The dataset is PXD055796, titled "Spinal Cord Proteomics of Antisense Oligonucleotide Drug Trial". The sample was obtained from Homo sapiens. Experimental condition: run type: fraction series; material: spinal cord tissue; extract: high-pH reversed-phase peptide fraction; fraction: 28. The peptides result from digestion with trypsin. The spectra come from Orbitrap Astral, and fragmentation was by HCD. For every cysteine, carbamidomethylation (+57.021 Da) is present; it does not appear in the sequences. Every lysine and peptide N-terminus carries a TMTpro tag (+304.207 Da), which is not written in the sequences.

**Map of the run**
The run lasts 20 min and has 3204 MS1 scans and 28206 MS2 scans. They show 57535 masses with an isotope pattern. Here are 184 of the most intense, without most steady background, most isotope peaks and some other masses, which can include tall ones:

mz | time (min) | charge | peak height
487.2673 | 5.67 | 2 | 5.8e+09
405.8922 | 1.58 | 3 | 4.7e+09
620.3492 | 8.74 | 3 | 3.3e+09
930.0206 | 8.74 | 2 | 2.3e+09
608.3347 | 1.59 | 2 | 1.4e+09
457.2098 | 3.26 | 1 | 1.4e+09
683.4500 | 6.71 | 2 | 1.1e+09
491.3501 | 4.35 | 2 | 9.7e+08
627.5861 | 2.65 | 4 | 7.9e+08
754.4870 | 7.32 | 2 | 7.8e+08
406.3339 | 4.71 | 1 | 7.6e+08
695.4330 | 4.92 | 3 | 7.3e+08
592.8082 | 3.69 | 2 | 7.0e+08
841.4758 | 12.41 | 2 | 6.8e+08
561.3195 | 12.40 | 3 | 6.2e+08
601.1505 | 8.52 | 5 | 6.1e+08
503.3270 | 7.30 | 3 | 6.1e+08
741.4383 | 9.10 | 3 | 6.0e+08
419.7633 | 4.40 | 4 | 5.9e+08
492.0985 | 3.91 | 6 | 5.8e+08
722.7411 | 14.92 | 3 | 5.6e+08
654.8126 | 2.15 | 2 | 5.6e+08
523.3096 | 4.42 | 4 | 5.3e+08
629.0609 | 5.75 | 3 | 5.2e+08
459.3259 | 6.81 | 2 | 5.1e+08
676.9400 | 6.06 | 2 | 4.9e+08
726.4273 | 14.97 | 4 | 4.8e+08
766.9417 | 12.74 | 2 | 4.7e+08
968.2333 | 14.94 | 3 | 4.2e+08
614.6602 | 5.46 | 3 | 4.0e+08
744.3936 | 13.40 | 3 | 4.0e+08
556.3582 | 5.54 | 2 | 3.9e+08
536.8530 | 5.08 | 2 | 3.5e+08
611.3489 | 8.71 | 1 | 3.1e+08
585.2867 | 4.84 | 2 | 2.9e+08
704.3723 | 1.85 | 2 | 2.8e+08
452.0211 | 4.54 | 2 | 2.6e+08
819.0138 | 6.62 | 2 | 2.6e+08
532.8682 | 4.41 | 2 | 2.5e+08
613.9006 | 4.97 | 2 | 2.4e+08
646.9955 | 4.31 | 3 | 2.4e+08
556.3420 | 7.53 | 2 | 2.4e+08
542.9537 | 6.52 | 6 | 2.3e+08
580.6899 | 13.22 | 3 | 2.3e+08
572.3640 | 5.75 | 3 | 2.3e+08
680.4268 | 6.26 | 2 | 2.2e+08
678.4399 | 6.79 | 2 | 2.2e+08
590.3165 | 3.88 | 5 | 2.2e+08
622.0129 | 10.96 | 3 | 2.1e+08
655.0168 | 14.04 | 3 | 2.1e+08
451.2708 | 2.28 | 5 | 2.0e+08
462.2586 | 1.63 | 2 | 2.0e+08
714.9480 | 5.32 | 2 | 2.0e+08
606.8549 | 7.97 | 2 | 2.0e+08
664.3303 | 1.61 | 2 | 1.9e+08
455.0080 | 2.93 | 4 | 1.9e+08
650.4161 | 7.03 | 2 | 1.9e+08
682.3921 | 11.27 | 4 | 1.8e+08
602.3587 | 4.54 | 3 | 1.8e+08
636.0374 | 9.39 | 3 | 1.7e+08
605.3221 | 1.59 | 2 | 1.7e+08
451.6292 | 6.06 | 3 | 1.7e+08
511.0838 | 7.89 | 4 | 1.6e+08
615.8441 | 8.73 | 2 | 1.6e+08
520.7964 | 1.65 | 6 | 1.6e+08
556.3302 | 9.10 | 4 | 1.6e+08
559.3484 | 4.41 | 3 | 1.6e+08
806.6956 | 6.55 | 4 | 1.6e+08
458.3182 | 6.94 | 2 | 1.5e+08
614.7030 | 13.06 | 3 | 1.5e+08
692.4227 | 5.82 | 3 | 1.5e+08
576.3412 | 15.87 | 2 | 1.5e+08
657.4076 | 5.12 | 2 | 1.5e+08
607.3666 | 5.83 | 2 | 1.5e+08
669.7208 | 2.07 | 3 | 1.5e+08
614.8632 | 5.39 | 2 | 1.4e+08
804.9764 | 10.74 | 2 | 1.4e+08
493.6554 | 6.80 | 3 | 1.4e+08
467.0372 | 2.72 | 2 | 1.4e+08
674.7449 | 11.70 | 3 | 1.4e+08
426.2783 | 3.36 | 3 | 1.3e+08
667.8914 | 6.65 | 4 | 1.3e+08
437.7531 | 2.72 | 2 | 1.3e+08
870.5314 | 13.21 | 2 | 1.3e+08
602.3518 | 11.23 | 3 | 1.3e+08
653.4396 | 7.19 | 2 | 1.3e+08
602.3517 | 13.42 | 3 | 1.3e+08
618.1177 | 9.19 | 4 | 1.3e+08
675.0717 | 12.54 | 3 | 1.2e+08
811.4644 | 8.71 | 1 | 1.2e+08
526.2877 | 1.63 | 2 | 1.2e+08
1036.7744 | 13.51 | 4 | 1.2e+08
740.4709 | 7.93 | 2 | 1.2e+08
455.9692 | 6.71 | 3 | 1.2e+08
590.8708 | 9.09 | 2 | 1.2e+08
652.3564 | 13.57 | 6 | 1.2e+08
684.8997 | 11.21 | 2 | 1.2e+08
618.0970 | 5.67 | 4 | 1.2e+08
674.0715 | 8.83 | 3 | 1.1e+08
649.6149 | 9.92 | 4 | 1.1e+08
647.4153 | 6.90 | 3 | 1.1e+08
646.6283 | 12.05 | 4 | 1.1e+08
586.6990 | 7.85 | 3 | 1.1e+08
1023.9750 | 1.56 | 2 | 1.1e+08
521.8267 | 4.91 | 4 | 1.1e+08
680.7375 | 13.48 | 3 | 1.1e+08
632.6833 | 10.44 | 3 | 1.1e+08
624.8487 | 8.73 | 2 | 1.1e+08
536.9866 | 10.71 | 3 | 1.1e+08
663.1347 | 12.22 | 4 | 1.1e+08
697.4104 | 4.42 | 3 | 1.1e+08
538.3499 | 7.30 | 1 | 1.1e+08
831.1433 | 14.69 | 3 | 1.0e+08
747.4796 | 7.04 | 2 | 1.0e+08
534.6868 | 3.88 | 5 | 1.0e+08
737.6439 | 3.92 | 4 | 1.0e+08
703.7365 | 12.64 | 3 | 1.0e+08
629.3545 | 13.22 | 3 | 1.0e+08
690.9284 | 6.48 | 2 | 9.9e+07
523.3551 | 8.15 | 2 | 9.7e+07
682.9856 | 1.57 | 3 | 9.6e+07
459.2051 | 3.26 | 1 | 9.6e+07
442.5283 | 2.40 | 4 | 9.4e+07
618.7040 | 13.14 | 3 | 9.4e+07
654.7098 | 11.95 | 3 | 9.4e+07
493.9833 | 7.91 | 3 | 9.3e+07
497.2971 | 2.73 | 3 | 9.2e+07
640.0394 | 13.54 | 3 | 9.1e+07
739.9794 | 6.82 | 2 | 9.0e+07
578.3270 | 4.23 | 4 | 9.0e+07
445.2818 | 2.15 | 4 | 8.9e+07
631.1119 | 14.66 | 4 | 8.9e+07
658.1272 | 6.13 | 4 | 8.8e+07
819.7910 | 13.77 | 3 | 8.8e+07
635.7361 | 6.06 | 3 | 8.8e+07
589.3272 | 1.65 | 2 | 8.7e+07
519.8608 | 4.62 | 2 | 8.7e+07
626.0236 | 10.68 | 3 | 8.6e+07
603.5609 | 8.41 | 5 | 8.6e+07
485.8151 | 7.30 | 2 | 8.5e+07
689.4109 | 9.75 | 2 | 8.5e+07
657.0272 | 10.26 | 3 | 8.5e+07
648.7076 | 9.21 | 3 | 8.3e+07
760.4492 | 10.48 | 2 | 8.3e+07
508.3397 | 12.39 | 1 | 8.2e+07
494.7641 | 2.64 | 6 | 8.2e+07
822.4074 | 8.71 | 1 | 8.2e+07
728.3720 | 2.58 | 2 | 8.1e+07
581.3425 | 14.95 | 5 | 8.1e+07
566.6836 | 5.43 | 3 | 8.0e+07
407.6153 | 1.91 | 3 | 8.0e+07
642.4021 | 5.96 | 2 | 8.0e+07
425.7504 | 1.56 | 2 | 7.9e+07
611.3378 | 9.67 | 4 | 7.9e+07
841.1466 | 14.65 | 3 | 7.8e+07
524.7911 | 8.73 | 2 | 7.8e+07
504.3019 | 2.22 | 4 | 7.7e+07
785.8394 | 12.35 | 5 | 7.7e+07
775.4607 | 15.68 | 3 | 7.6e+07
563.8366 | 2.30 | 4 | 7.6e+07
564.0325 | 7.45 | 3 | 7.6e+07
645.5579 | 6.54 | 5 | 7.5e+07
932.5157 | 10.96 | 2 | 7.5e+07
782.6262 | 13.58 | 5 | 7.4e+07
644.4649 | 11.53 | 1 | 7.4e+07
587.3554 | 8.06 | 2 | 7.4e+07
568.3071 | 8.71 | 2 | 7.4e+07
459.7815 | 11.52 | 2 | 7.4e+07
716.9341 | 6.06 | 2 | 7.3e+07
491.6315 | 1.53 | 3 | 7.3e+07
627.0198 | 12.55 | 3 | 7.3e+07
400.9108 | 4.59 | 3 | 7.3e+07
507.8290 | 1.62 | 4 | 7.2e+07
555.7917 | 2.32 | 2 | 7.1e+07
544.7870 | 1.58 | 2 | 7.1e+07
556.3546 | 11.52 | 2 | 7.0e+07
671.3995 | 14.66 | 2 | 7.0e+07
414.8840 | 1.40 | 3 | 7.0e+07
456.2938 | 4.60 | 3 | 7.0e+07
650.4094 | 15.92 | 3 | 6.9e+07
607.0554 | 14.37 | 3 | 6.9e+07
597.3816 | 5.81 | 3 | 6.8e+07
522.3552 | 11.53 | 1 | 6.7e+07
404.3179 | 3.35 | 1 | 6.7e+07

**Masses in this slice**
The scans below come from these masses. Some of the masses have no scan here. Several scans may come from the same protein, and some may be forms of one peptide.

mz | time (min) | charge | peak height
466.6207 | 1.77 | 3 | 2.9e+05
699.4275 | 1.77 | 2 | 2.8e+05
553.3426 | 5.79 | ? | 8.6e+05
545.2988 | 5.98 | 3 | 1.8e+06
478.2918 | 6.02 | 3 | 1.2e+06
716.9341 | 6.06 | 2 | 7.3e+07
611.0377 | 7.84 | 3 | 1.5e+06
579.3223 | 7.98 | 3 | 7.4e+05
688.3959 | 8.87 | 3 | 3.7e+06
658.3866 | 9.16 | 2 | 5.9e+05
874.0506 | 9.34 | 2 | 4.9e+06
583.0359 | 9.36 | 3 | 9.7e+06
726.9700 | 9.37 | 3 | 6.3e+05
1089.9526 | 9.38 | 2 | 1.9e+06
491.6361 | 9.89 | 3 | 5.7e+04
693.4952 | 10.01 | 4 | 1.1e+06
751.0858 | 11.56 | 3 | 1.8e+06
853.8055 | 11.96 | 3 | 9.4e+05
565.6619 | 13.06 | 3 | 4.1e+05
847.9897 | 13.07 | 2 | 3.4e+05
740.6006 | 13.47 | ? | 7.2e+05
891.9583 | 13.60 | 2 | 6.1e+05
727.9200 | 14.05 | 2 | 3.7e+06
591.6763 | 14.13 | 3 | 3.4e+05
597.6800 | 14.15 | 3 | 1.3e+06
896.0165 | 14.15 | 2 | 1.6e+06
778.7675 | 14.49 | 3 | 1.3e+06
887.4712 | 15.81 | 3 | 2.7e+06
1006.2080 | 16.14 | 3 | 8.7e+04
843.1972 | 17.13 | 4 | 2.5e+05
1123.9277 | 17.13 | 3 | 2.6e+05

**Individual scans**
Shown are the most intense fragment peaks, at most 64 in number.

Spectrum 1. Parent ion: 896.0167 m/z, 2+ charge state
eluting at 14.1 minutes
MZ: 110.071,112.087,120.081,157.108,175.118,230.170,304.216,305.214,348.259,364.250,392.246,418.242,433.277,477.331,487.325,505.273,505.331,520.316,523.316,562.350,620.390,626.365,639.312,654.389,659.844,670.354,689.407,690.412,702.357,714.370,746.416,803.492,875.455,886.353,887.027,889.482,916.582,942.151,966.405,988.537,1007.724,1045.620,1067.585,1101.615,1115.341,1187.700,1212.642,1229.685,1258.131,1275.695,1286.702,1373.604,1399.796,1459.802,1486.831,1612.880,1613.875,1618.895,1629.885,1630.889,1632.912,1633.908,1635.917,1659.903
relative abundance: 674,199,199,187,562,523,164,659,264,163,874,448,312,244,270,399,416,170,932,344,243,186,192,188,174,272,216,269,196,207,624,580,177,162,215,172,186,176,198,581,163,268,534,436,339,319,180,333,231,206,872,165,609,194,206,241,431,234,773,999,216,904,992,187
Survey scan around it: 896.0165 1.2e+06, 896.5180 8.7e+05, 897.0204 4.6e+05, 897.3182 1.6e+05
Putative IDs:
#1 SLGQILEAAVSVGSR (confident)
From: Maestro heat-like repeat-containing protein family member 1 (MROH1, Q8NDA8)
Annotation:
m/z 175.118: y1 +R
m/z 418.242: y4 +VGS
m/z 505.273: y5 +S
m/z 746.416: y8 +AAV
m/z 875.455: y9 +E
m/z 988.537: y10 +L
m/z 1101.615: y11 +I
m/z 1229.685: y12 +Q
m/z 1286.702: y13 +G
m/z 1399.796: y14 +L
m/z 392.246: b1 +S
m/z 505.331: b2 +L
m/z 562.350: b3 +G
m/z 690.412: b4 +Q
m/z 803.492: b5 +I
m/z 916.582: b6 +L
m/z 1045.620: b7 +E
m/z 1187.700: b9 +AA
m/z 157.108: y1-18
m/z 1212.642: y12-17
m/z 487.325: b2-18
m/z 364.250: a1
m/z 477.331: a2
m/z 112.087: R-17 immonium
m/z 305.214: intact tag

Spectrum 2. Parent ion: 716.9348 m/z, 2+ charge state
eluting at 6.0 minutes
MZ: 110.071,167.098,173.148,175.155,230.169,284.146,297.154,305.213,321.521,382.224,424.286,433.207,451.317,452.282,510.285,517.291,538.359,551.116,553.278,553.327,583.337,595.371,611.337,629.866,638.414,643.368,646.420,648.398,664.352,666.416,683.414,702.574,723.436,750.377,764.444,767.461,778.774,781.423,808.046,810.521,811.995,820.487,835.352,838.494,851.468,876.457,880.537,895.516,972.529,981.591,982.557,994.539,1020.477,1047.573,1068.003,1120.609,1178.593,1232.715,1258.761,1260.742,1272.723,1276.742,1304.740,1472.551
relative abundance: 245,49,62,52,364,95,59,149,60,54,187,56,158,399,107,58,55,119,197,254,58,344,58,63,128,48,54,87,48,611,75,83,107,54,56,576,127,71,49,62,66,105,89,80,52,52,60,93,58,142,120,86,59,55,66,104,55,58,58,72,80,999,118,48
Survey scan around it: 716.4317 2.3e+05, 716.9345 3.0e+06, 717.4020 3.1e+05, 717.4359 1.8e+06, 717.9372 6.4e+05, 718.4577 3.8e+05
Putative IDs:
#1 FTITAGSK (confident)
From: Fatty acid-binding protein, liver (FABP1, P07148)
Annotation:
m/z 451.317: y1 +K
m/z 538.359: y2 +S
m/z 595.371: y3 +G
m/z 880.537: y6 +ITA
m/z 981.591: y7 +T
m/z 452.282: b1 +F
m/z 553.327: b2 +T
m/z 666.416: b3 +I
m/z 767.461: b4 +T
m/z 838.494: b5 +A
m/z 895.516: b6 +G
m/z 982.557: b7 +S
m/z 648.398: b3-18
m/z 820.487: b5-18
m/z 424.286: a1
m/z 638.414: a3
m/z 305.213: intact tag

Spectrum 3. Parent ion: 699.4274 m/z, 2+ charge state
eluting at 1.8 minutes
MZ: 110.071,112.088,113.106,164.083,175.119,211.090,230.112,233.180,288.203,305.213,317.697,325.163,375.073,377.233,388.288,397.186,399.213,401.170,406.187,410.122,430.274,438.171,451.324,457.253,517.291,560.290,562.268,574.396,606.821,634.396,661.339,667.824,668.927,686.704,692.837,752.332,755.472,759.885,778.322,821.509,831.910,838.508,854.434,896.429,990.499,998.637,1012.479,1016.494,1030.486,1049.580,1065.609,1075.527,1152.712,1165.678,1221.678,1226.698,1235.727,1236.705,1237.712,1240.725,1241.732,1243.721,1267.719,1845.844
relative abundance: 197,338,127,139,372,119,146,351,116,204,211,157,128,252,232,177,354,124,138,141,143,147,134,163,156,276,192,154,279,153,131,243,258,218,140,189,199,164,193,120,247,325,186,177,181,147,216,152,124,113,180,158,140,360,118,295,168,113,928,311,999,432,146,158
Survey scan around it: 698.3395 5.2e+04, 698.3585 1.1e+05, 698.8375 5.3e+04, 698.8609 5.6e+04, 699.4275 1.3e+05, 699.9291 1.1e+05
Putative IDs:
#1 KFGGPGAR (fairly confident)
From: Small ribosomal subunit protein uS9 (RPS16, P62249)
Annotation:
m/z 175.119: y1 +R
m/z 457.253: y5
m/z 661.339: y7 +FG
m/z 998.637: b4
m/z 1152.712: b6 +PG
m/z 112.088: R-17 immonium
m/z 305.213: intact tag

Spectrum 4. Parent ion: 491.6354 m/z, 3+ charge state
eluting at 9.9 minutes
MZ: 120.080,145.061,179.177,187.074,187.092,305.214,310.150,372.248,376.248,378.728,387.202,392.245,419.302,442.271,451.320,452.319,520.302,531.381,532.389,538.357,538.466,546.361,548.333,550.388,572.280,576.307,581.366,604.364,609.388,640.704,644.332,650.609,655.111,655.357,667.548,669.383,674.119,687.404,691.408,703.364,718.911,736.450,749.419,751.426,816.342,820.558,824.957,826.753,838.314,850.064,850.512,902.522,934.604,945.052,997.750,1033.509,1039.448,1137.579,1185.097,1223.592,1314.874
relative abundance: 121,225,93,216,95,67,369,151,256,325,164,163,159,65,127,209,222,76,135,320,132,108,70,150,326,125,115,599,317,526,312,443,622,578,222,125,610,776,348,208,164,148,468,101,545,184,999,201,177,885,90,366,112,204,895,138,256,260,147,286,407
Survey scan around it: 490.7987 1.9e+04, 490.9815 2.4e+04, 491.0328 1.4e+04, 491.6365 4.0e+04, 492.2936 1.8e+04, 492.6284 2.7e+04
Putative IDs:
#1 ALDFIASK (leaning)
From: Alpha-actinin-1 (ACTN1, P12814) (or a close relative), if the peptide is right
Annotation:
m/z 451.320: y1 +K
m/z 538.357: y2 +S
m/z 609.388: y3 +A
m/z 376.248: b1 +A
m/z 604.364: b3 +LD
m/z 751.426: b4 +F
m/z 120.080: F immonium
m/z 305.214: intact tag

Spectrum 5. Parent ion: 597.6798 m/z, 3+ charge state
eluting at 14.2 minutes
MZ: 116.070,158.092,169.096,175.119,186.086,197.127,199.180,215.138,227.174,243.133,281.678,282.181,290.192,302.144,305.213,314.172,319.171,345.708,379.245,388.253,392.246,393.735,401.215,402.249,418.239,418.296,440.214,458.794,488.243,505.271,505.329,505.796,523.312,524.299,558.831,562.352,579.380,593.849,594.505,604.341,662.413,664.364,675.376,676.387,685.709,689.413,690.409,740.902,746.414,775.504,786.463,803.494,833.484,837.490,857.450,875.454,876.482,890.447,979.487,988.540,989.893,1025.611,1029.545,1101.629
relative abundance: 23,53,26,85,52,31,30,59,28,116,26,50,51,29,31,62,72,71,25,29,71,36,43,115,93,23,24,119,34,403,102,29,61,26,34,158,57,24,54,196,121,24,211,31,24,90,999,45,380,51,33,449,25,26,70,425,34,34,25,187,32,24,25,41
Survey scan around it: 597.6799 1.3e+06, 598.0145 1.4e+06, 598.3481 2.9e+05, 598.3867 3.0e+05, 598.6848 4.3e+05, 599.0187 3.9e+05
Same neutral mass as scan 1, at another charge and at about the same time. Shared peaks include scan 1's b5, y1, y4, y5, y8, y9, y10 and y11.
Putative IDs:
#1 SLGQILEAAVSVGSR (confident)
From: Maestro heat-like repeat-containing protein family member 1 (MROH1, Q8NDA8)
Annotation:
m/z 175.119: y1 +R
m/z 319.171: y3 +GS
m/z 418.239: y4 +V
m/z 505.271: y5 +S
m/z 604.341: y6 +V
m/z 675.376: y7 +A
m/z 746.414: y8 +A
m/z 875.454: y9 +E
m/z 988.540: y10 +L
m/z 1101.629: y11 +I
m/z 392.246: b1 +S
m/z 505.329: b2 +L
m/z 562.352: b3 +G
m/z 690.409: b4 +Q
m/z 803.494: b5 +I
m/z 158.092: y1-17
m/z 302.144: y3-17
m/z 401.215: y4-17
m/z 488.243: y5-17
m/z 857.450: y9-18
m/z 786.463: b5-17
m/z 662.413: a4
m/z 186.086: int(GQ)
m/z 199.180: int(IL-28)
m/z 215.138: int(LE-28)
m/z 227.174: int(IL)
m/z 243.133: int(LE)
m/z 314.172: int(LEA)
m/z 305.213: intact tag

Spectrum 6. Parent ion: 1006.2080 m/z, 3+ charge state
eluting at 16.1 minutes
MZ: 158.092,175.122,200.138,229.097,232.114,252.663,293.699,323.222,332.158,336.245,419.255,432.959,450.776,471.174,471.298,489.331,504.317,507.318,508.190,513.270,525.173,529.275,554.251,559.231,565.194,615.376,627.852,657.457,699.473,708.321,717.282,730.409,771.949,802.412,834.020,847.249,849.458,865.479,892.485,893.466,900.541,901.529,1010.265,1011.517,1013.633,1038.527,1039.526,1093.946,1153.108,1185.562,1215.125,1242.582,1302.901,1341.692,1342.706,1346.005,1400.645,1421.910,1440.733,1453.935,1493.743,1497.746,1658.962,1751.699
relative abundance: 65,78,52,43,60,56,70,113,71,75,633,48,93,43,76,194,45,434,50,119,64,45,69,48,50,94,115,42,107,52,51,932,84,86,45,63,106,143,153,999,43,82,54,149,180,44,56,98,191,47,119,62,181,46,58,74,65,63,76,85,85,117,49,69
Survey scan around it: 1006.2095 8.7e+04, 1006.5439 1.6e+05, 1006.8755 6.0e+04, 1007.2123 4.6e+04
Putative IDs:
#1 ALPLSNLYETLGVVGSTTTQLYTDR (fairly confident)
From: Transforming growth factor-beta-induced protein ig-h3 (TGFBI, Q15582)
Annotation:
m/z 175.122: y1 +R
m/z 554.251: y4 +YTD
m/z 1185.562: y10
m/z 1242.582: y11 +G
m/z 1440.733: y13 +VV
m/z 1497.746: y14 +G
m/z 489.331: b2 +AL
m/z 699.473: b4 +PL
m/z 900.541: b6 +SN
m/z 1013.633: b7 +L
m/z 158.092: y1-17
m/z 1658.962: b13-17

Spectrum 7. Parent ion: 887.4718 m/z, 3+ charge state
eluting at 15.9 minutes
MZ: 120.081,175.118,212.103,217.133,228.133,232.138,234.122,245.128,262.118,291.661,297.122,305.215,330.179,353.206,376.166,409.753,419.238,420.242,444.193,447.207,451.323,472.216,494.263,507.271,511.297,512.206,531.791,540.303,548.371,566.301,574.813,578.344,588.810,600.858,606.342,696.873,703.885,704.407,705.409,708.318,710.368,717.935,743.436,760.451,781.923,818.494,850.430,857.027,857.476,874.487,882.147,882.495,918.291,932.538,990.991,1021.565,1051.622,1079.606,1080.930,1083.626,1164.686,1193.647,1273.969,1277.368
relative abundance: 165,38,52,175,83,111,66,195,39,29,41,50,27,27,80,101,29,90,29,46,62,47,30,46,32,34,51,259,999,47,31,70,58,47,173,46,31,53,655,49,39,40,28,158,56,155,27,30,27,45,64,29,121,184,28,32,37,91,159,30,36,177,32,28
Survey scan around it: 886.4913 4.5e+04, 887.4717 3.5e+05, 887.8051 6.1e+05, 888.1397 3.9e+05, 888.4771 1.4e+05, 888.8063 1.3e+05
Putative IDs:
#1 DSVVLNFNPFMAFNPDPK (confident)
From: Carnitine O-palmitoyltransferase 2, mitochondrial (CPT2, P23786)
Annotation:
m/z 451.323: y1 +K
m/z 548.371: y2 +P
m/z 760.451: y4 +PD
m/z 874.487: y5 +N
m/z 1021.565: y6 +F
m/z 420.242: b1 +D
m/z 507.271: b2 +S
m/z 606.342: b3 +V
m/z 705.409: b4 +V
m/z 818.494: b5 +L
m/z 932.538: b6 +N
m/z 1079.606: b7 +F
m/z 1193.647: b8 +N
m/z 857.476: y5-17
m/z 578.344: a3
m/z 212.103: int(NP)
m/z 217.133: int(PF-28)
m/z 228.133: int(LN)
m/z 234.122: int(NF-28)
m/z 245.128: int(PF)
m/z 262.118: int(NF)
m/z 376.166: int(PFM)
m/z 447.207: int(PFMA)
m/z 708.318: int(PFMAFN)
m/z 120.081: F immonium
m/z 305.215: intact tag

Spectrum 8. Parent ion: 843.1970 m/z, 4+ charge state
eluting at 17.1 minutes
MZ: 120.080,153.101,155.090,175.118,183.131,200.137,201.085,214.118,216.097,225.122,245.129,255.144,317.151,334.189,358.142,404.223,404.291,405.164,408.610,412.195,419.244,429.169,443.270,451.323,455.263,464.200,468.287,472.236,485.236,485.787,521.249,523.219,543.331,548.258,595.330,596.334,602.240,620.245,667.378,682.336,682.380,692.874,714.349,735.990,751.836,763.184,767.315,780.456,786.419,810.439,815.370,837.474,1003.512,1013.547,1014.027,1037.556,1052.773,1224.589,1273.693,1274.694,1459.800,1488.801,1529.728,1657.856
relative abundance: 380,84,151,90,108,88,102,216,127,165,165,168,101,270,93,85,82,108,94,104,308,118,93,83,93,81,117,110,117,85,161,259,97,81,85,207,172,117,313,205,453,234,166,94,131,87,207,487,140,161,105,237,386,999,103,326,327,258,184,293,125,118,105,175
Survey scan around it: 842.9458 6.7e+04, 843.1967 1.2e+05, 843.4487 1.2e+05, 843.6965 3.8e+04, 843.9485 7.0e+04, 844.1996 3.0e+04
Putative IDs:
#1 YQALGAELNVLPFCSQFIPMEIISAPR with an M+1 precursor (fairly confident)
From: Cytosolic 10-formyltetrahydrofolate dehydrogenase (ALDH1L1, O75891)
Annotation:
m/z 175.118: y1 +R
m/z 1013.547: y9
m/z 1273.693: y11 +FI
m/z 1003.512: y17^2
m/z 596.334: b2 +YQ
m/z 667.378: b3 +A
m/z 780.456: b4 +L
m/z 837.474: b5 +G
m/z 1037.556: b7 +AE
m/z 255.144: y2-17
m/z 1459.800: b11-17
m/z 358.142: int(PME)
m/z 620.245: int(PFCSQ)
m/z 767.315: int(PFCSQF)
m/z 120.080: F immonium
m/z 1274.694: y11 13C

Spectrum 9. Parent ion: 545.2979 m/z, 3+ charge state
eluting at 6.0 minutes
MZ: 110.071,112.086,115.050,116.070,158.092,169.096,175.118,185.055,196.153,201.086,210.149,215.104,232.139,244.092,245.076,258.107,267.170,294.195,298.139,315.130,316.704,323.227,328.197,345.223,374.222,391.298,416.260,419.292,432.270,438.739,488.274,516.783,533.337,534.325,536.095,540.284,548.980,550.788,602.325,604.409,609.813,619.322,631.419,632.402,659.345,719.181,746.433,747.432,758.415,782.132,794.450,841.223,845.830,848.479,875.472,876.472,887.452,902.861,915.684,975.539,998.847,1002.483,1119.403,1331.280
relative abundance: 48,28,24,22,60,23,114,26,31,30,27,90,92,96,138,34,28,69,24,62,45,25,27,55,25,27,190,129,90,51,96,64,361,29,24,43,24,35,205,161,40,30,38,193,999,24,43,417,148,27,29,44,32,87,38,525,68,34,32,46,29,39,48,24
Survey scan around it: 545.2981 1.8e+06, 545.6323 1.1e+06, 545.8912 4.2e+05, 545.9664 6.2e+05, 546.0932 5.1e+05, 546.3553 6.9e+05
Putative IDs:
#1 QSAREVGELQGR (leaning)
From: Myosin-14 (MYH14, Q7Z406), if the peptide is right
Annotation:
m/z 175.118: y1 +R
m/z 232.139: y2 +G
m/z 602.325: y5 +ELQ
m/z 659.345: y6 +G
m/z 758.415: y7 +V
m/z 887.452: y8 +E
m/z 747.432: b4
m/z 374.222: b4^2
m/z 876.472: b5 +E
m/z 438.739: b5^2
m/z 975.539: b6 +V
m/z 488.274: b6^2
m/z 516.783: b7^2 +G
m/z 158.092: y1-17
m/z 848.479: a5
m/z 112.086: R-17 immonium

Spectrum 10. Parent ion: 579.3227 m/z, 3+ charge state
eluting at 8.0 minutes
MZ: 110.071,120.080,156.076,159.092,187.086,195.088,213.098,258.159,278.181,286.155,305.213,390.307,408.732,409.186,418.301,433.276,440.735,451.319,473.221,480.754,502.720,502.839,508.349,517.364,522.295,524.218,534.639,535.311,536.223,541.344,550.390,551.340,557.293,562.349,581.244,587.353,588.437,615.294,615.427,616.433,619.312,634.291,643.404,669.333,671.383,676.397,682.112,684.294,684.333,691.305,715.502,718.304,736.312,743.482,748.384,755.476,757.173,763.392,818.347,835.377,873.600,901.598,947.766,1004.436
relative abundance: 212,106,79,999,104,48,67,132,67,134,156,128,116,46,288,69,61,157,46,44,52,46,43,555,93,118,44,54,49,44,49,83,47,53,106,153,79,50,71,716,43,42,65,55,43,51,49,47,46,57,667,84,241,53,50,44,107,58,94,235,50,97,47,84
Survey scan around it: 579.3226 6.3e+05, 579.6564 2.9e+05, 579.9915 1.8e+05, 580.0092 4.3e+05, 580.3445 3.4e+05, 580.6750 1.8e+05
Putative IDs:
#1 IVVVWVGTNNHGH (confident)
From: Platelet-activating factor acetylhydrolase IB subunit alpha1 (PAFAH1B3, Q15102)
Annotation:
m/z 156.076: y1 +H
m/z 213.098: y2 +G
m/z 736.312: y7
m/z 835.377: y8 +V
m/z 418.301: b1 +I
m/z 517.364: b2 +V
m/z 616.433: b3 +V
m/z 715.502: b4 +V
m/z 195.088: y2-18
m/z 718.304: y7-18
m/z 818.347: y8-17
m/z 409.186: y8-18^2
m/z 1004.436: y9-17
m/z 502.720: y9-17^2
m/z 390.307: a1
m/z 588.437: a3
m/z 258.159: int(VW-28)
m/z 286.155: int(VW)
m/z 110.071: H immonium
m/z 159.092: W immonium
m/z 305.213: intact tag

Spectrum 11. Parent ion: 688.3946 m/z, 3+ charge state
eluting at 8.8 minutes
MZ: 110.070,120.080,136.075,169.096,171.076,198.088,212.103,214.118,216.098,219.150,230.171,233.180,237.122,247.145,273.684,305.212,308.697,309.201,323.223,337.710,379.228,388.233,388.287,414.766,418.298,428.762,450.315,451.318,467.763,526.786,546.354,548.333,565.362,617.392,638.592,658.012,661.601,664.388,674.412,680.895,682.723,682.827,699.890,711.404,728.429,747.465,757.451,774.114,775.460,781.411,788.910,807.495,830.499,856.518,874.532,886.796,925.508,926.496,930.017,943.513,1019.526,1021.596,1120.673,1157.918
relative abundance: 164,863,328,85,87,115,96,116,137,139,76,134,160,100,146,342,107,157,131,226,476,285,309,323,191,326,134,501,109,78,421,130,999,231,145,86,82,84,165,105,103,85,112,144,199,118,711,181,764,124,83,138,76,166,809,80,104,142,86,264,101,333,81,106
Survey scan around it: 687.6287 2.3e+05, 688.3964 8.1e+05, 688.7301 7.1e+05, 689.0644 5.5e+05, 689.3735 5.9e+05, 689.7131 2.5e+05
Putative IDs:
#1 LQAGTVFVNTYNK (confident)
From: Cytosolic 10-formyltetrahydrofolate dehydrogenase (ALDH1L1, O75891)
Annotation:
m/z 451.318: y1 +K
m/z 565.362: y2 +N
m/z 728.429: y3 +Y
m/z 943.513: y5 +NT
m/z 418.298: b1 +L
m/z 546.354: b2 +Q
m/z 617.392: b3 +A
m/z 674.412: b4 +G
m/z 775.460: b5 +T
m/z 874.532: b6 +V
m/z 1021.596: b7 +F
m/z 1120.673: b8 +V
m/z 548.333: y2-17
m/z 711.404: y3-17
m/z 925.508: y5-18
m/z 926.496: y5-17
m/z 757.451: b5-18
m/z 856.518: b6-18
m/z 747.465: a5
m/z 682.723: precursor-17^3
m/z 198.088: int(NT-18)
m/z 214.118: int(VN)
m/z 216.098: int(NT)
m/z 219.150: int(VF-28)
m/z 247.145: int(VF)
m/z 120.080: F immonium
m/z 136.075: Y immonium
m/z 305.212: intact tag

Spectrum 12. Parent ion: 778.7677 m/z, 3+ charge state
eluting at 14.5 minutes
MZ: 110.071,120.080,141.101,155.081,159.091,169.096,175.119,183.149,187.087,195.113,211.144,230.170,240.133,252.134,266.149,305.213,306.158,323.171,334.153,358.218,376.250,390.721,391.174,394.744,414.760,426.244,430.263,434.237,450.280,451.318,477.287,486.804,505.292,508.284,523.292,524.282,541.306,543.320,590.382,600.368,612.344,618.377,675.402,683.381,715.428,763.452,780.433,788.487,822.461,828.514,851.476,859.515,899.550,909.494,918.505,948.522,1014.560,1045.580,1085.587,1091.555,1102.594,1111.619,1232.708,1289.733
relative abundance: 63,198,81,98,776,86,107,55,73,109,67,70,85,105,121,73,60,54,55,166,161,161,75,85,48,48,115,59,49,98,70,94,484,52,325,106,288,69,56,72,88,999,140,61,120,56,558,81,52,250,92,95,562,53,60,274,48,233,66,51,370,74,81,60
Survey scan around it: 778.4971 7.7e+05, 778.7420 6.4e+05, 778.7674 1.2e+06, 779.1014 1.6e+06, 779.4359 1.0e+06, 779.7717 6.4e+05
Putative IDs:
#1 AELPLAWFGPPAPAAPPTAR (confident)
From: Transmembrane protein 132E (TMEM132E, Q6IEE7)
Annotation:
m/z 175.119: y1 +R
m/z 541.306: y5
m/z 612.344: y6 +A
m/z 683.381: y7 +A
m/z 780.433: y8 +P
m/z 390.721: y8^2
m/z 851.476: y9 +A
m/z 426.244: y9^2
m/z 948.522: y10 +P
m/z 1045.580: y11 +P
m/z 523.292: y11^2
m/z 1102.594: y12 +G
m/z 376.250: b1 +A
m/z 505.292: b2 +E
m/z 618.377: b3 +L
m/z 715.428: b4 +P
m/z 828.514: b5 +L
m/z 899.550: b6 +A
m/z 1232.708: b8 +WF
m/z 1289.733: b9 +G
m/z 524.282: y5-17
m/z 1085.587: y12-17
m/z 600.368: b3-18
m/z 590.382: a3
m/z 141.101: int(PA-28)
m/z 155.081: int(GP)
m/z 169.096: int(PA)
m/z 183.149: int(LP-28)
m/z 195.113: int(PP)
m/z 211.144: int(LP)
m/z 240.133: int(APA)
m/z 252.134: int(GPP)
m/z 266.149: int(PPA)
m/z 306.158: int(WF-28)
m/z 323.171: int(GPPA)
m/z 334.153: int(WF)
m/z 391.174: int(WFG)
m/z 434.237: int(PPAPA)
m/z 120.080: F immonium
m/z 159.091: W immonium
m/z 305.213: intact tag

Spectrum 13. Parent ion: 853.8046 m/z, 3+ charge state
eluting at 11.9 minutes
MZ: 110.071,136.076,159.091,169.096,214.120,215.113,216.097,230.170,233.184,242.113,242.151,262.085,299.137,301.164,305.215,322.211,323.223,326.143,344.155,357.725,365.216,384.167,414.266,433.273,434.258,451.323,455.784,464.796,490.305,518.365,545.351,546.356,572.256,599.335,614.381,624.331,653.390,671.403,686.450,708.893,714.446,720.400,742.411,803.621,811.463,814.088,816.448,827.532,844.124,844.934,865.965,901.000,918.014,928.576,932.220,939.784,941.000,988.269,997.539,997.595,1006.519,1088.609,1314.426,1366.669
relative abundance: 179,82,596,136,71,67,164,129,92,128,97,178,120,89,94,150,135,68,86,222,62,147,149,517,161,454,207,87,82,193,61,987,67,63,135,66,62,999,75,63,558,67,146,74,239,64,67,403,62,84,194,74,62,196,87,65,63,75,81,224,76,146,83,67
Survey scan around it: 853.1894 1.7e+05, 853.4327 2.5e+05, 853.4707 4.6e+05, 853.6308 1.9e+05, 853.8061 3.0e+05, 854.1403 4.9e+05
Putative IDs:
#1 QIPAITCIQSQ[Deamidated]WRGYK with an M+1 precursor (leaning)
#2 QIPAITCIQ[Deamidated]SQWRGYK with an M+1 precursor (doubtful)
#3 QIPAITCIQSQWRGYK with an M+2 precursor (doubtful)
From: Ras GTPase-activating-like protein IQGAP1 (IQGAP1, P46940)
Annotation (top candidate):
m/z 451.323: y1 +K
m/z 614.381: y2 +Y
m/z 671.403: y3 +G
m/z 433.273: b1 +Q
m/z 546.356: b2 +I
m/z 714.446: b4 +PA
m/z 827.532: b5 +I
m/z 928.576: b6 +T
m/z 1088.609: b7 +C
m/z 653.390: y3-18
m/z 518.365: a2
m/z 686.450: a4
m/z 169.096: int(PA)
m/z 216.097: int(QS)
m/z 242.151: int(IQ)
m/z 262.085: int(TC)
m/z 136.076: Y immonium
m/z 159.091: W immonium
m/z 305.215: intact tag

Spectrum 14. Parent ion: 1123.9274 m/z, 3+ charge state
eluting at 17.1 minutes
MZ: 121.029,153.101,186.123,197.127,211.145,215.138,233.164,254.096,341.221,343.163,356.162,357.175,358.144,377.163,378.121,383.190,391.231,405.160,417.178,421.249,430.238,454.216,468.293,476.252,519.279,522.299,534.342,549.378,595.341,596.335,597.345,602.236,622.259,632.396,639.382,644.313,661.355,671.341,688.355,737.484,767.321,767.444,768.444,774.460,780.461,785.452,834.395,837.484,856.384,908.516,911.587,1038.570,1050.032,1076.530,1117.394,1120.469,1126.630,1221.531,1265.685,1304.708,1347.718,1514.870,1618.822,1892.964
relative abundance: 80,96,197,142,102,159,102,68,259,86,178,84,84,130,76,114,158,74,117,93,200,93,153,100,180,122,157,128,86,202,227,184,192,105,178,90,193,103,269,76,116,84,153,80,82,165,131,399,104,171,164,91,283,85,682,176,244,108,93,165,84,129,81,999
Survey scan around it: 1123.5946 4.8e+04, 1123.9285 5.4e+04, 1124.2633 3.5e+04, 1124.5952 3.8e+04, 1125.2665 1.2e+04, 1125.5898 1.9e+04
Putative IDs:
#1 YQALGAELNVLPFCSQFIPMEIISAPR with an M+1 precursor (fairly confident)
#2 YQALGAELN[Deamidated]VLPFCSQFIPMEIISAPR (doubtful)
From: Cytosolic 10-formyltetrahydrofolate dehydrogenase (ALDH1L1, O75891)
Annotation (top candidate):
m/z 430.238: y4
m/z 785.452: y7 +EII
m/z 1126.630: y10 +IPM
m/z 1892.964: y16
m/z 596.335: b2 +YQ
m/z 780.461: b4 +AL
m/z 837.484: b5 +G
m/z 908.516: b6 +A
m/z 767.444: y7-18
m/z 639.382: a3
m/z 357.175: int(ELN)
m/z 358.144: int(PME)
m/z 405.160: int(PFC)
m/z 476.252: int(SQFI)
m/z 671.341: int(PMEIIS)
m/z 767.321: int(PFCSQF)
m/z 768.444: y7-18 13C

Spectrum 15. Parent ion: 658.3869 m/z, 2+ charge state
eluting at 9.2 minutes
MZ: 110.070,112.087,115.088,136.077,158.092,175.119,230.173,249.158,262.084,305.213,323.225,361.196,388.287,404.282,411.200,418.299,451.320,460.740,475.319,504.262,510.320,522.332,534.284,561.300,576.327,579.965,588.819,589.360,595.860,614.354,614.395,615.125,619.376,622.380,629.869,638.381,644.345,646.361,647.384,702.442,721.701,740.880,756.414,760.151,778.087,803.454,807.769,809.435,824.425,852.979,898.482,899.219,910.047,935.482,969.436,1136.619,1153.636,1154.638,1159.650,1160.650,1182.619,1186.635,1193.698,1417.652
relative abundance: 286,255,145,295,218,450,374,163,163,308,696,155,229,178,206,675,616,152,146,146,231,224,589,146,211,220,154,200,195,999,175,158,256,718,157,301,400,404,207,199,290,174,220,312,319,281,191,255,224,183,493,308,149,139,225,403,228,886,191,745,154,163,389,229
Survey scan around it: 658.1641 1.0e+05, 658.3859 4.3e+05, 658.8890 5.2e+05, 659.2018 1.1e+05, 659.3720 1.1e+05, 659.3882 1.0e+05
Putative IDs:
#1 IGNLLYYR (fairly confident)
From: Ras GTPase-activating-like protein IQGAP1 (IQGAP1, P46940)
Annotation:
m/z 175.119: y1 +R
m/z 898.482: y7
m/z 418.299: b1 +I
m/z 475.319: b2 +G
m/z 589.360: b3 +N
m/z 702.442: b4 +L
m/z 158.092: y1-17
m/z 824.425: y6-17
m/z 112.087: R-17 immonium
m/z 136.077: Y immonium
m/z 305.213: intact tag

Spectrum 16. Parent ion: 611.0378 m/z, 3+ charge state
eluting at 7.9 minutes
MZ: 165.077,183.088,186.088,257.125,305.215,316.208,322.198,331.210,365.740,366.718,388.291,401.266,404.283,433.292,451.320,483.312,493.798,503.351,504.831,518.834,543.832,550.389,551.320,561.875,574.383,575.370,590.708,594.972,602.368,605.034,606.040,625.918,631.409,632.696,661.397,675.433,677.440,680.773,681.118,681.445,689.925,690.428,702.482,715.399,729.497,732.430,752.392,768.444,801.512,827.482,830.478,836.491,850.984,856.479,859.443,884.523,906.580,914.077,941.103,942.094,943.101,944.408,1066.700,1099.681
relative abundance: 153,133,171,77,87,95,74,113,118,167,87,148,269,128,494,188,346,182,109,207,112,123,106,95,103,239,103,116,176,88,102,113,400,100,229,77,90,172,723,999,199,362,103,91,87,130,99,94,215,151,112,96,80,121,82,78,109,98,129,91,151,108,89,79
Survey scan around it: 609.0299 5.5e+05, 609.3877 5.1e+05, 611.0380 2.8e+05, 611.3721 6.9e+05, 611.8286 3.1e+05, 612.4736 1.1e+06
Putative IDs:
#1 VIGGVWVAYEK with an M+2 precursor (doubtful)
From: Very large A-kinase anchor protein (CRYBG3, Q68DQ2), if the peptide is right
Annotation:
m/z 451.320: y1 +K
m/z 404.283: b1 +V
m/z 574.383: b3 +IG
m/z 631.409: b4 +G
m/z 305.215: intact tag

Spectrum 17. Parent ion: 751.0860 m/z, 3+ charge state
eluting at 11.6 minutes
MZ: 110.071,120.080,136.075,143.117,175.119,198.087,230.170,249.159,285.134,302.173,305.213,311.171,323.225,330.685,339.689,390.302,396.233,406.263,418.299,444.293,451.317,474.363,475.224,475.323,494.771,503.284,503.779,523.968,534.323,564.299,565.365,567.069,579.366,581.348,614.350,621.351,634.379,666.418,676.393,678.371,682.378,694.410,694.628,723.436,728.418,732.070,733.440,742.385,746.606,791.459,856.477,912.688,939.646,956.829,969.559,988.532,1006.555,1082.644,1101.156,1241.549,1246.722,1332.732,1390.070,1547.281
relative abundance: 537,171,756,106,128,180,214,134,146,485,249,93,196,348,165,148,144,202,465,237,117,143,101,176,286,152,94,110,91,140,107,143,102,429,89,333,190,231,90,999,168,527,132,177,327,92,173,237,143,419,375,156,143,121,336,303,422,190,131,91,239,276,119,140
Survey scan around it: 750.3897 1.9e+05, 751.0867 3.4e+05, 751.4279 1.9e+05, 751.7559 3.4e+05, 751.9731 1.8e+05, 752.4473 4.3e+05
Putative IDs:
#1 TQSGLQSYLLQFHGLVR (confident)
From: Endothelial protein C receptor (PROCR, Q9UNN8)
Annotation:
m/z 175.119: y1 +R
m/z 444.293: y4 +GLV
m/z 581.348: y5 +H
m/z 728.418: y6 +F
m/z 856.477: y7 +Q
m/z 969.559: y8 +L
m/z 1082.644: y9 +L
m/z 1332.732: y11 +SY
m/z 406.263: b1 +T
m/z 534.323: b2 +Q
m/z 621.351: b3 +S
m/z 678.371: b4 +G
m/z 791.459: b5 +L
m/z 1006.555: b7 +QS
m/z 988.532: b7-18
m/z 285.134: int(FH)
m/z 110.071: H immonium
m/z 120.080: F immonium
m/z 136.075: Y immonium
m/z 305.213: intact tag

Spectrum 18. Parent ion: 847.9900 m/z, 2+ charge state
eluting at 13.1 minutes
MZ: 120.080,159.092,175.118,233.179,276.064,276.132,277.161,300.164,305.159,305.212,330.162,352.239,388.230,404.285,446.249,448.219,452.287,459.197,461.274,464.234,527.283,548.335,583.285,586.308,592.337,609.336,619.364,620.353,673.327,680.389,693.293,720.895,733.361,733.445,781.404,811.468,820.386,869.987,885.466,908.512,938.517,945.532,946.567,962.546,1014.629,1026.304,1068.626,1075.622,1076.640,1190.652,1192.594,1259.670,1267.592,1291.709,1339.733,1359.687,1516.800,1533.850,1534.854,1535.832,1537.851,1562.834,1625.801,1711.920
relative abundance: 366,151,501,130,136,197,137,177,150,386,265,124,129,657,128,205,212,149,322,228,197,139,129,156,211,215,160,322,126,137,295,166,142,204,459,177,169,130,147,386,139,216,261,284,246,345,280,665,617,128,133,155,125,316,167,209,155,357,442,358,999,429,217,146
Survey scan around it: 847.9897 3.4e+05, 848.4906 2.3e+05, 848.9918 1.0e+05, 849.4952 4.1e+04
Putative IDs:
#1 VTDIIVSFQAAAR (confident)
From: Myosin-14 (MYH14, Q7Z406)
Annotation:
m/z 175.118: y1 +R
m/z 388.230: y4 +AAA
m/z 962.546: y9
m/z 1075.622: y10 +I
m/z 1190.652: y11 +D
m/z 1291.709: y12 +T
m/z 404.285: b1 +V
m/z 620.353: b3 +TD
m/z 733.445: b4 +I
m/z 300.164: y3-17
m/z 733.361: y7-17
m/z 945.532: y9-17
m/z 1014.629: b7-18
m/z 120.080: F immonium
m/z 305.212: intact tag

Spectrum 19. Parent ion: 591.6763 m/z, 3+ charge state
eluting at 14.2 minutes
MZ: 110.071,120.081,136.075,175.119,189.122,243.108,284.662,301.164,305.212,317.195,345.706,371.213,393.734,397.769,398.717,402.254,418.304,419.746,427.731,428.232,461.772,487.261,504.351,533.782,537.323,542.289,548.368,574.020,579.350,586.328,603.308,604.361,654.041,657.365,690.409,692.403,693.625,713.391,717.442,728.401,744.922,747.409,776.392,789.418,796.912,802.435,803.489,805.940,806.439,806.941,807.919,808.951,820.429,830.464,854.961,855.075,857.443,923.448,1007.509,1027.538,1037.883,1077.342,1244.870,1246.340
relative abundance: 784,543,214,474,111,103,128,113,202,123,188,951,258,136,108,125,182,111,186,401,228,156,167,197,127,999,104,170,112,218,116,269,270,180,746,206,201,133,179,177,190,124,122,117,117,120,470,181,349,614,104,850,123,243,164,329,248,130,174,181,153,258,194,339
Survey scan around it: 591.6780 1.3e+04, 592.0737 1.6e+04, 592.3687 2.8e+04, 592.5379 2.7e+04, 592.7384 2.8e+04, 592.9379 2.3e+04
Against scan 5, this peptide measures about 18.01 Da lighter. Recurring here: that scan's b4, b5 and y1. Moved by the same mass: scan 5's y3 to 301.164, y5 to 487.261, y6 to 586.328, y7 to 657.365, y8 to 728.401.
Putative IDs:
#1 SLGQILEAAVSVGS[Dehydrated]R (leaning)
#2 SLGQILEAAVS[Dehydrated]VGSR (doubtful)
From: Maestro heat-like repeat-containing protein family member 1 (MROH1, Q8NDA8)
Annotation (top candidate):
m/z 175.119: y1 +R
m/z 301.164: y3 +GS[Dehydrated]
m/z 487.261: y5 +SV
m/z 586.328: y6 +V
m/z 657.365: y7 +A
m/z 728.401: y8 +A
m/z 857.443: y9 +E
m/z 690.409: b4
m/z 803.489: b5 +I
m/z 284.662: y6-18^2
m/z 305.212: intact tag

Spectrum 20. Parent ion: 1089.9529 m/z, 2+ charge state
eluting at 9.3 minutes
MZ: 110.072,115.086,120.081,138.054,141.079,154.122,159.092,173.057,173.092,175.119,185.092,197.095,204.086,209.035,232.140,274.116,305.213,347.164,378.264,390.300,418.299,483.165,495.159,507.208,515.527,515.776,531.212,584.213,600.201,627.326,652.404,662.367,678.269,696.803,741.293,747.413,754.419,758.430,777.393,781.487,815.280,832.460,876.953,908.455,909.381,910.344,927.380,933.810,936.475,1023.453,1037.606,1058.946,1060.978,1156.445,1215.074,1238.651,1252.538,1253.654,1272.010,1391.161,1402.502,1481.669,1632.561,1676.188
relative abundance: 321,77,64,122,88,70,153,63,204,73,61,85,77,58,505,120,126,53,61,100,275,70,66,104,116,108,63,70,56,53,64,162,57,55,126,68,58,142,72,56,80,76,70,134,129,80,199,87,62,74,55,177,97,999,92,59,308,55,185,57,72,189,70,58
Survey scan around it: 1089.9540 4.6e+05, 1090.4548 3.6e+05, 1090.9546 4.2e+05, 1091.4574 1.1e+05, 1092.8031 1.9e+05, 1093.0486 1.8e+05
Putative IDs:
#1 IEDDMDGGDWSFCDGR (confident)
From: Integrin alpha-6 (ITGA6, P23229)
Annotation:
m/z 175.119: y1 +R
m/z 232.140: y2 +G
m/z 347.164: y3 +D
m/z 741.293: y6 +SFC
m/z 927.380: y7 +W
m/z 1156.445: y10 +GGD
m/z 1402.502: y12 +MD
m/z 1632.561: y14 +DD
m/z 418.299: b1 +I
m/z 662.367: b3 +ED
m/z 777.393: b4 +D
m/z 1023.453: b6 +MD
m/z 1252.538: b9 +GGD
m/z 909.381: y7-18
m/z 910.344: y7-17
m/z 390.300: a1
m/z 173.057: int(DG)
m/z 274.116: int(WS)
m/z 120.081: F immonium
m/z 159.092: W immonium
m/z 305.213: intact tag

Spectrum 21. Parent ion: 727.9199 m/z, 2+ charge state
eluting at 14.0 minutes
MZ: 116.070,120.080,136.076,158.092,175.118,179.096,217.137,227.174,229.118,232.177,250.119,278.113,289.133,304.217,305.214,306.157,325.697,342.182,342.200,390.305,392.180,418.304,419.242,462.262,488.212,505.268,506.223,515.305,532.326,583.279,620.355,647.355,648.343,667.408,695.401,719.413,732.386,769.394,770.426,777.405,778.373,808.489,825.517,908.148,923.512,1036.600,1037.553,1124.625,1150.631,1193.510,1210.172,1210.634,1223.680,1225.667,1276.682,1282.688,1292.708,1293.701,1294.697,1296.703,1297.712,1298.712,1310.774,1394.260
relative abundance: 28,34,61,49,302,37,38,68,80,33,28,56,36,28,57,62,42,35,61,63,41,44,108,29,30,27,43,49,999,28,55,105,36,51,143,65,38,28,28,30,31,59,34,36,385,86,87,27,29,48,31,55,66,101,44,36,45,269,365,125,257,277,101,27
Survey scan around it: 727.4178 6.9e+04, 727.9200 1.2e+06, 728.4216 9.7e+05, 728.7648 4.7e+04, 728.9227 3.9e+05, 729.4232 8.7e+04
Putative IDs:
#1 LNYLDILMR (confident)
From: Integrin alpha-6 (ITGA6, P23229)
Annotation:
m/z 175.118: y1 +R
m/z 306.157: y2 +M
m/z 419.242: y3 +L
m/z 532.326: y4 +I
m/z 647.355: y5 +D
m/z 462.262: y7^2 +YL
m/z 1037.553: y8 +N
m/z 418.304: b1 +L
m/z 695.401: b3 +NY
m/z 808.489: b4 +L
m/z 923.512: b5 +D
m/z 1036.600: b6 +I
m/z 158.092: y1-17
m/z 289.133: y2-17
m/z 515.305: b2-17
m/z 390.305: a1
m/z 667.408: a3
m/z 719.413: precursor-17^2
m/z 227.174: int(IL)
m/z 229.118: int(LD)
m/z 250.119: int(NY-28)
m/z 278.113: int(NY)
m/z 342.200: int(LDI)
m/z 392.180: int(YLD)
m/z 505.268: int(YLDI)
m/z 506.223: int(NYLD)
m/z 136.076: Y immonium
m/z 305.214: intact tag

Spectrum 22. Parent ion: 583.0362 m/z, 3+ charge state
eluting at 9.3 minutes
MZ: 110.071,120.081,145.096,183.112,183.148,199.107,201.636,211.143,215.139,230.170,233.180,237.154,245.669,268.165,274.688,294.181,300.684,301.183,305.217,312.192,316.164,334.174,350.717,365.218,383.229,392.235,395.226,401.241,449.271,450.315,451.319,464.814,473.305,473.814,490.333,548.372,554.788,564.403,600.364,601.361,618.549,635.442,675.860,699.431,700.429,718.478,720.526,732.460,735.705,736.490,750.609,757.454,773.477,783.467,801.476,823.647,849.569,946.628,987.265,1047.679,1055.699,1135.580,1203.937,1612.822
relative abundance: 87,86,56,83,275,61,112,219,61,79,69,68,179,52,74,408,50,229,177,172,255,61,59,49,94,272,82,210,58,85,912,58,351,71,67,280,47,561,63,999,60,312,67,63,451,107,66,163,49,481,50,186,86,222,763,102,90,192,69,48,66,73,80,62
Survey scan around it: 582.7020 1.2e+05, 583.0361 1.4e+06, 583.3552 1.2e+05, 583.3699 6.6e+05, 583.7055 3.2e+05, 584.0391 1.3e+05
Putative IDs:
#1 PAQVTPLTALK (confident)
From: Cytosolic 10-formyltetrahydrofolate dehydrogenase (ALDH1L1, O75891) (or a close relative)
Annotation:
m/z 451.319: y1 +K
m/z 564.403: y2 +L
m/z 635.442: y3 +A
m/z 736.490: y4 +T
m/z 849.569: y5 +L
m/z 946.628: y6 +P
m/z 473.814: y6^2
m/z 1047.679: y7 +T
m/z 473.305: b2 +PA
m/z 601.361: b3 +Q
m/z 700.429: b4 +V
m/z 801.476: b5 +T
m/z 718.478: y4-18
m/z 464.814: y6-18^2
m/z 783.467: b5-18
m/z 183.148: int(PL-28)
m/z 199.107: int(TP)
m/z 211.143: int(PL)
m/z 215.139: int(LT)
m/z 294.181: int(TPL-18)
m/z 312.192: int(TPL)
m/z 383.229: int(PLTA)
m/z 305.217: intact tag

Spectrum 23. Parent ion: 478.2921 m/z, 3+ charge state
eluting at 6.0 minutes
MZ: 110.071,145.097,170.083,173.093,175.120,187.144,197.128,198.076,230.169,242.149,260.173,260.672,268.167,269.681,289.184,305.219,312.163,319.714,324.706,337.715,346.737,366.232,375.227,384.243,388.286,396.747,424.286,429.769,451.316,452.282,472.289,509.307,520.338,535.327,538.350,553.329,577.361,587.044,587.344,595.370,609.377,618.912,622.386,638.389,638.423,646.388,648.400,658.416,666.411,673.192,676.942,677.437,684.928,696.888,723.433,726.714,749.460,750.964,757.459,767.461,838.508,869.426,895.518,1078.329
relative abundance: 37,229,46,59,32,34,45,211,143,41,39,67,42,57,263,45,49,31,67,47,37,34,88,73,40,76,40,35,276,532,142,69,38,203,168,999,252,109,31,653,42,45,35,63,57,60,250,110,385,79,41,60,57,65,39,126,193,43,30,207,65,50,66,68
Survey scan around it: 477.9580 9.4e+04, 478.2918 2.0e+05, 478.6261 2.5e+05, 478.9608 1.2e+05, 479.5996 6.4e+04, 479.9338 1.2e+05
Same neutral mass as scan 2, in a different charge state and at about the same time. Shared peaks include that scan's b1, b2, b3, b4, b6, y1, y2 and y3.
Putative IDs:
#1 FTITAGSK (confident)
From: Fatty acid-binding protein, liver (FABP1, P07148)
Annotation:
m/z 451.316: y1 +K
m/z 538.350: y2 +S
m/z 269.681: y2^2
m/z 595.370: y3 +G
m/z 452.282: b1 +F
m/z 553.329: b2 +T
m/z 666.411: b3 +I
m/z 767.461: b4 +T
m/z 895.518: b6 +AG
m/z 520.338: y2-18
m/z 260.672: y2-18^2
m/z 577.361: y3-18
m/z 289.184: y3-18^2
m/z 324.706: y4-18^2
m/z 375.227: y5-18^2
m/z 648.400: b3-18
m/z 424.286: a1
m/z 638.423: a3
m/z 472.289: precursor-18^3
m/z 145.097: int(TA-28)
m/z 173.093: int(TA)

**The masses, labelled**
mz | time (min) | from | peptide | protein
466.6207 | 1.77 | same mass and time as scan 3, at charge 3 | KFGGPGAR | RPS16
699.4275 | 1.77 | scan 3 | KFGGPGAR | RPS16
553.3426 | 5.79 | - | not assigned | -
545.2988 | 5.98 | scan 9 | QSAREVGELQGR (uncertain) | MYH14, if the peptide is right
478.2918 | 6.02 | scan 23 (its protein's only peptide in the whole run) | FTITAGSK | FABP1 (rests on one peptide)
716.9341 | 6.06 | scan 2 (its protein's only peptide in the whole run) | FTITAGSK | FABP1 (rests on one peptide)
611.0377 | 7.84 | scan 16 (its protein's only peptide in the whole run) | VIGGVWVAYEK with an M+2 precursor (only a guess) | CRYBG3, if the peptide is right (rests on one peptide)
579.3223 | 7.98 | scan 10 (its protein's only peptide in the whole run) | IVVVWVGTNNHGH | PAFAH1B3 (rests on one peptide)
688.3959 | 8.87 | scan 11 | LQAGTVFVNTYNK | ALDH1L1
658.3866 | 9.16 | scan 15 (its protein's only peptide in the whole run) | IGNLLYYR | IQGAP1 (rests on one peptide)
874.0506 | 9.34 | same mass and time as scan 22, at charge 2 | PAQVTPLTALK | ALDH1L1 (or a close relative)
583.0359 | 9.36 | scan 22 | PAQVTPLTALK | ALDH1L1 (or a close relative)
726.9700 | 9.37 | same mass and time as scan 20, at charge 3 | IEDDMDGGDWSFCDGR | ITGA6
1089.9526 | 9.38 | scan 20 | IEDDMDGGDWSFCDGR | ITGA6
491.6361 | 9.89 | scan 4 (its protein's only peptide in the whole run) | ALDFIASK (uncertain) | ACTN1 (or a close relative), if the peptide is right (rests on one peptide)
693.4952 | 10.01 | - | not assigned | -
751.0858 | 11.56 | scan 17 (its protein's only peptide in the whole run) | TQSGLQSYLLQFHGLVR | PROCR (rests on one peptide)
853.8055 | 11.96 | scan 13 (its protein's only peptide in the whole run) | QIPAITCIQSQ[Deamidated]WRGYK with an M+1 precursor (uncertain) | IQGAP1 (rests on one peptide)
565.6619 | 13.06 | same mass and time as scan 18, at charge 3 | VTDIIVSFQAAAR | MYH14
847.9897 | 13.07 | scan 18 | VTDIIVSFQAAAR | MYH14
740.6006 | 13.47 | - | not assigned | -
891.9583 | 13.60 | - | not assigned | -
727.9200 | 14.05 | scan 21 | LNYLDILMR | ITGA6
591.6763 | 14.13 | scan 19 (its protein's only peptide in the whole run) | SLGQILEAAVSVGS[Dehydrated]R (site uncertain) | MROH1 (rests on one peptide)
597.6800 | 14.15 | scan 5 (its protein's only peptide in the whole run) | SLGQILEAAVSVGSR | MROH1 (rests on one peptide)
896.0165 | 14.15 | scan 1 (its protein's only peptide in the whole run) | SLGQILEAAVSVGSR | MROH1 (rests on one peptide)
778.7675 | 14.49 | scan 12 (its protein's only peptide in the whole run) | AELPLAWFGPPAPAAPPTAR | TMEM132E (rests on one peptide)
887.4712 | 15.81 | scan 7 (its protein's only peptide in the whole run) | DSVVLNFNPFMAFNPDPK | CPT2 (rests on one peptide)
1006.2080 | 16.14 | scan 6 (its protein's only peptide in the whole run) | ALPLSNLYETLGVVGSTTTQLYTDR | TGFBI (rests on one peptide)
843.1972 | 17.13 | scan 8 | YQALGAELNVLPFCSQFIPMEIISAPR with an M+1 precursor | ALDH1L1
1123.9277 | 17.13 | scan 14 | YQALGAELNVLPFCSQFIPMEIISAPR with an M+1 precursor | ALDH1L1

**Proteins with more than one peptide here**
- Scans 8, 11, 14 and 22: 3 peptides of Cytosolic 10-formyltetrahydrofolate dehydrogenase (ALDH1L1, O75891). These scans cover residues 73-99, 598-608 and 853-865 of its 902 residues. 1 of the peptides could also come from a close relative.
- Scans 13 and 15: 2 peptides of Ras GTPase-activating-like protein IQGAP1 (IQGAP1, P46940). These scans cover residues 775-790 and 1187-1194 of its 1657 residues.
- Scans 20 and 21: 2 peptides of Integrin alpha-6 (ITGA6, P23229). These scans cover residues 163-178 and 1007-1015 of its 1130 residues.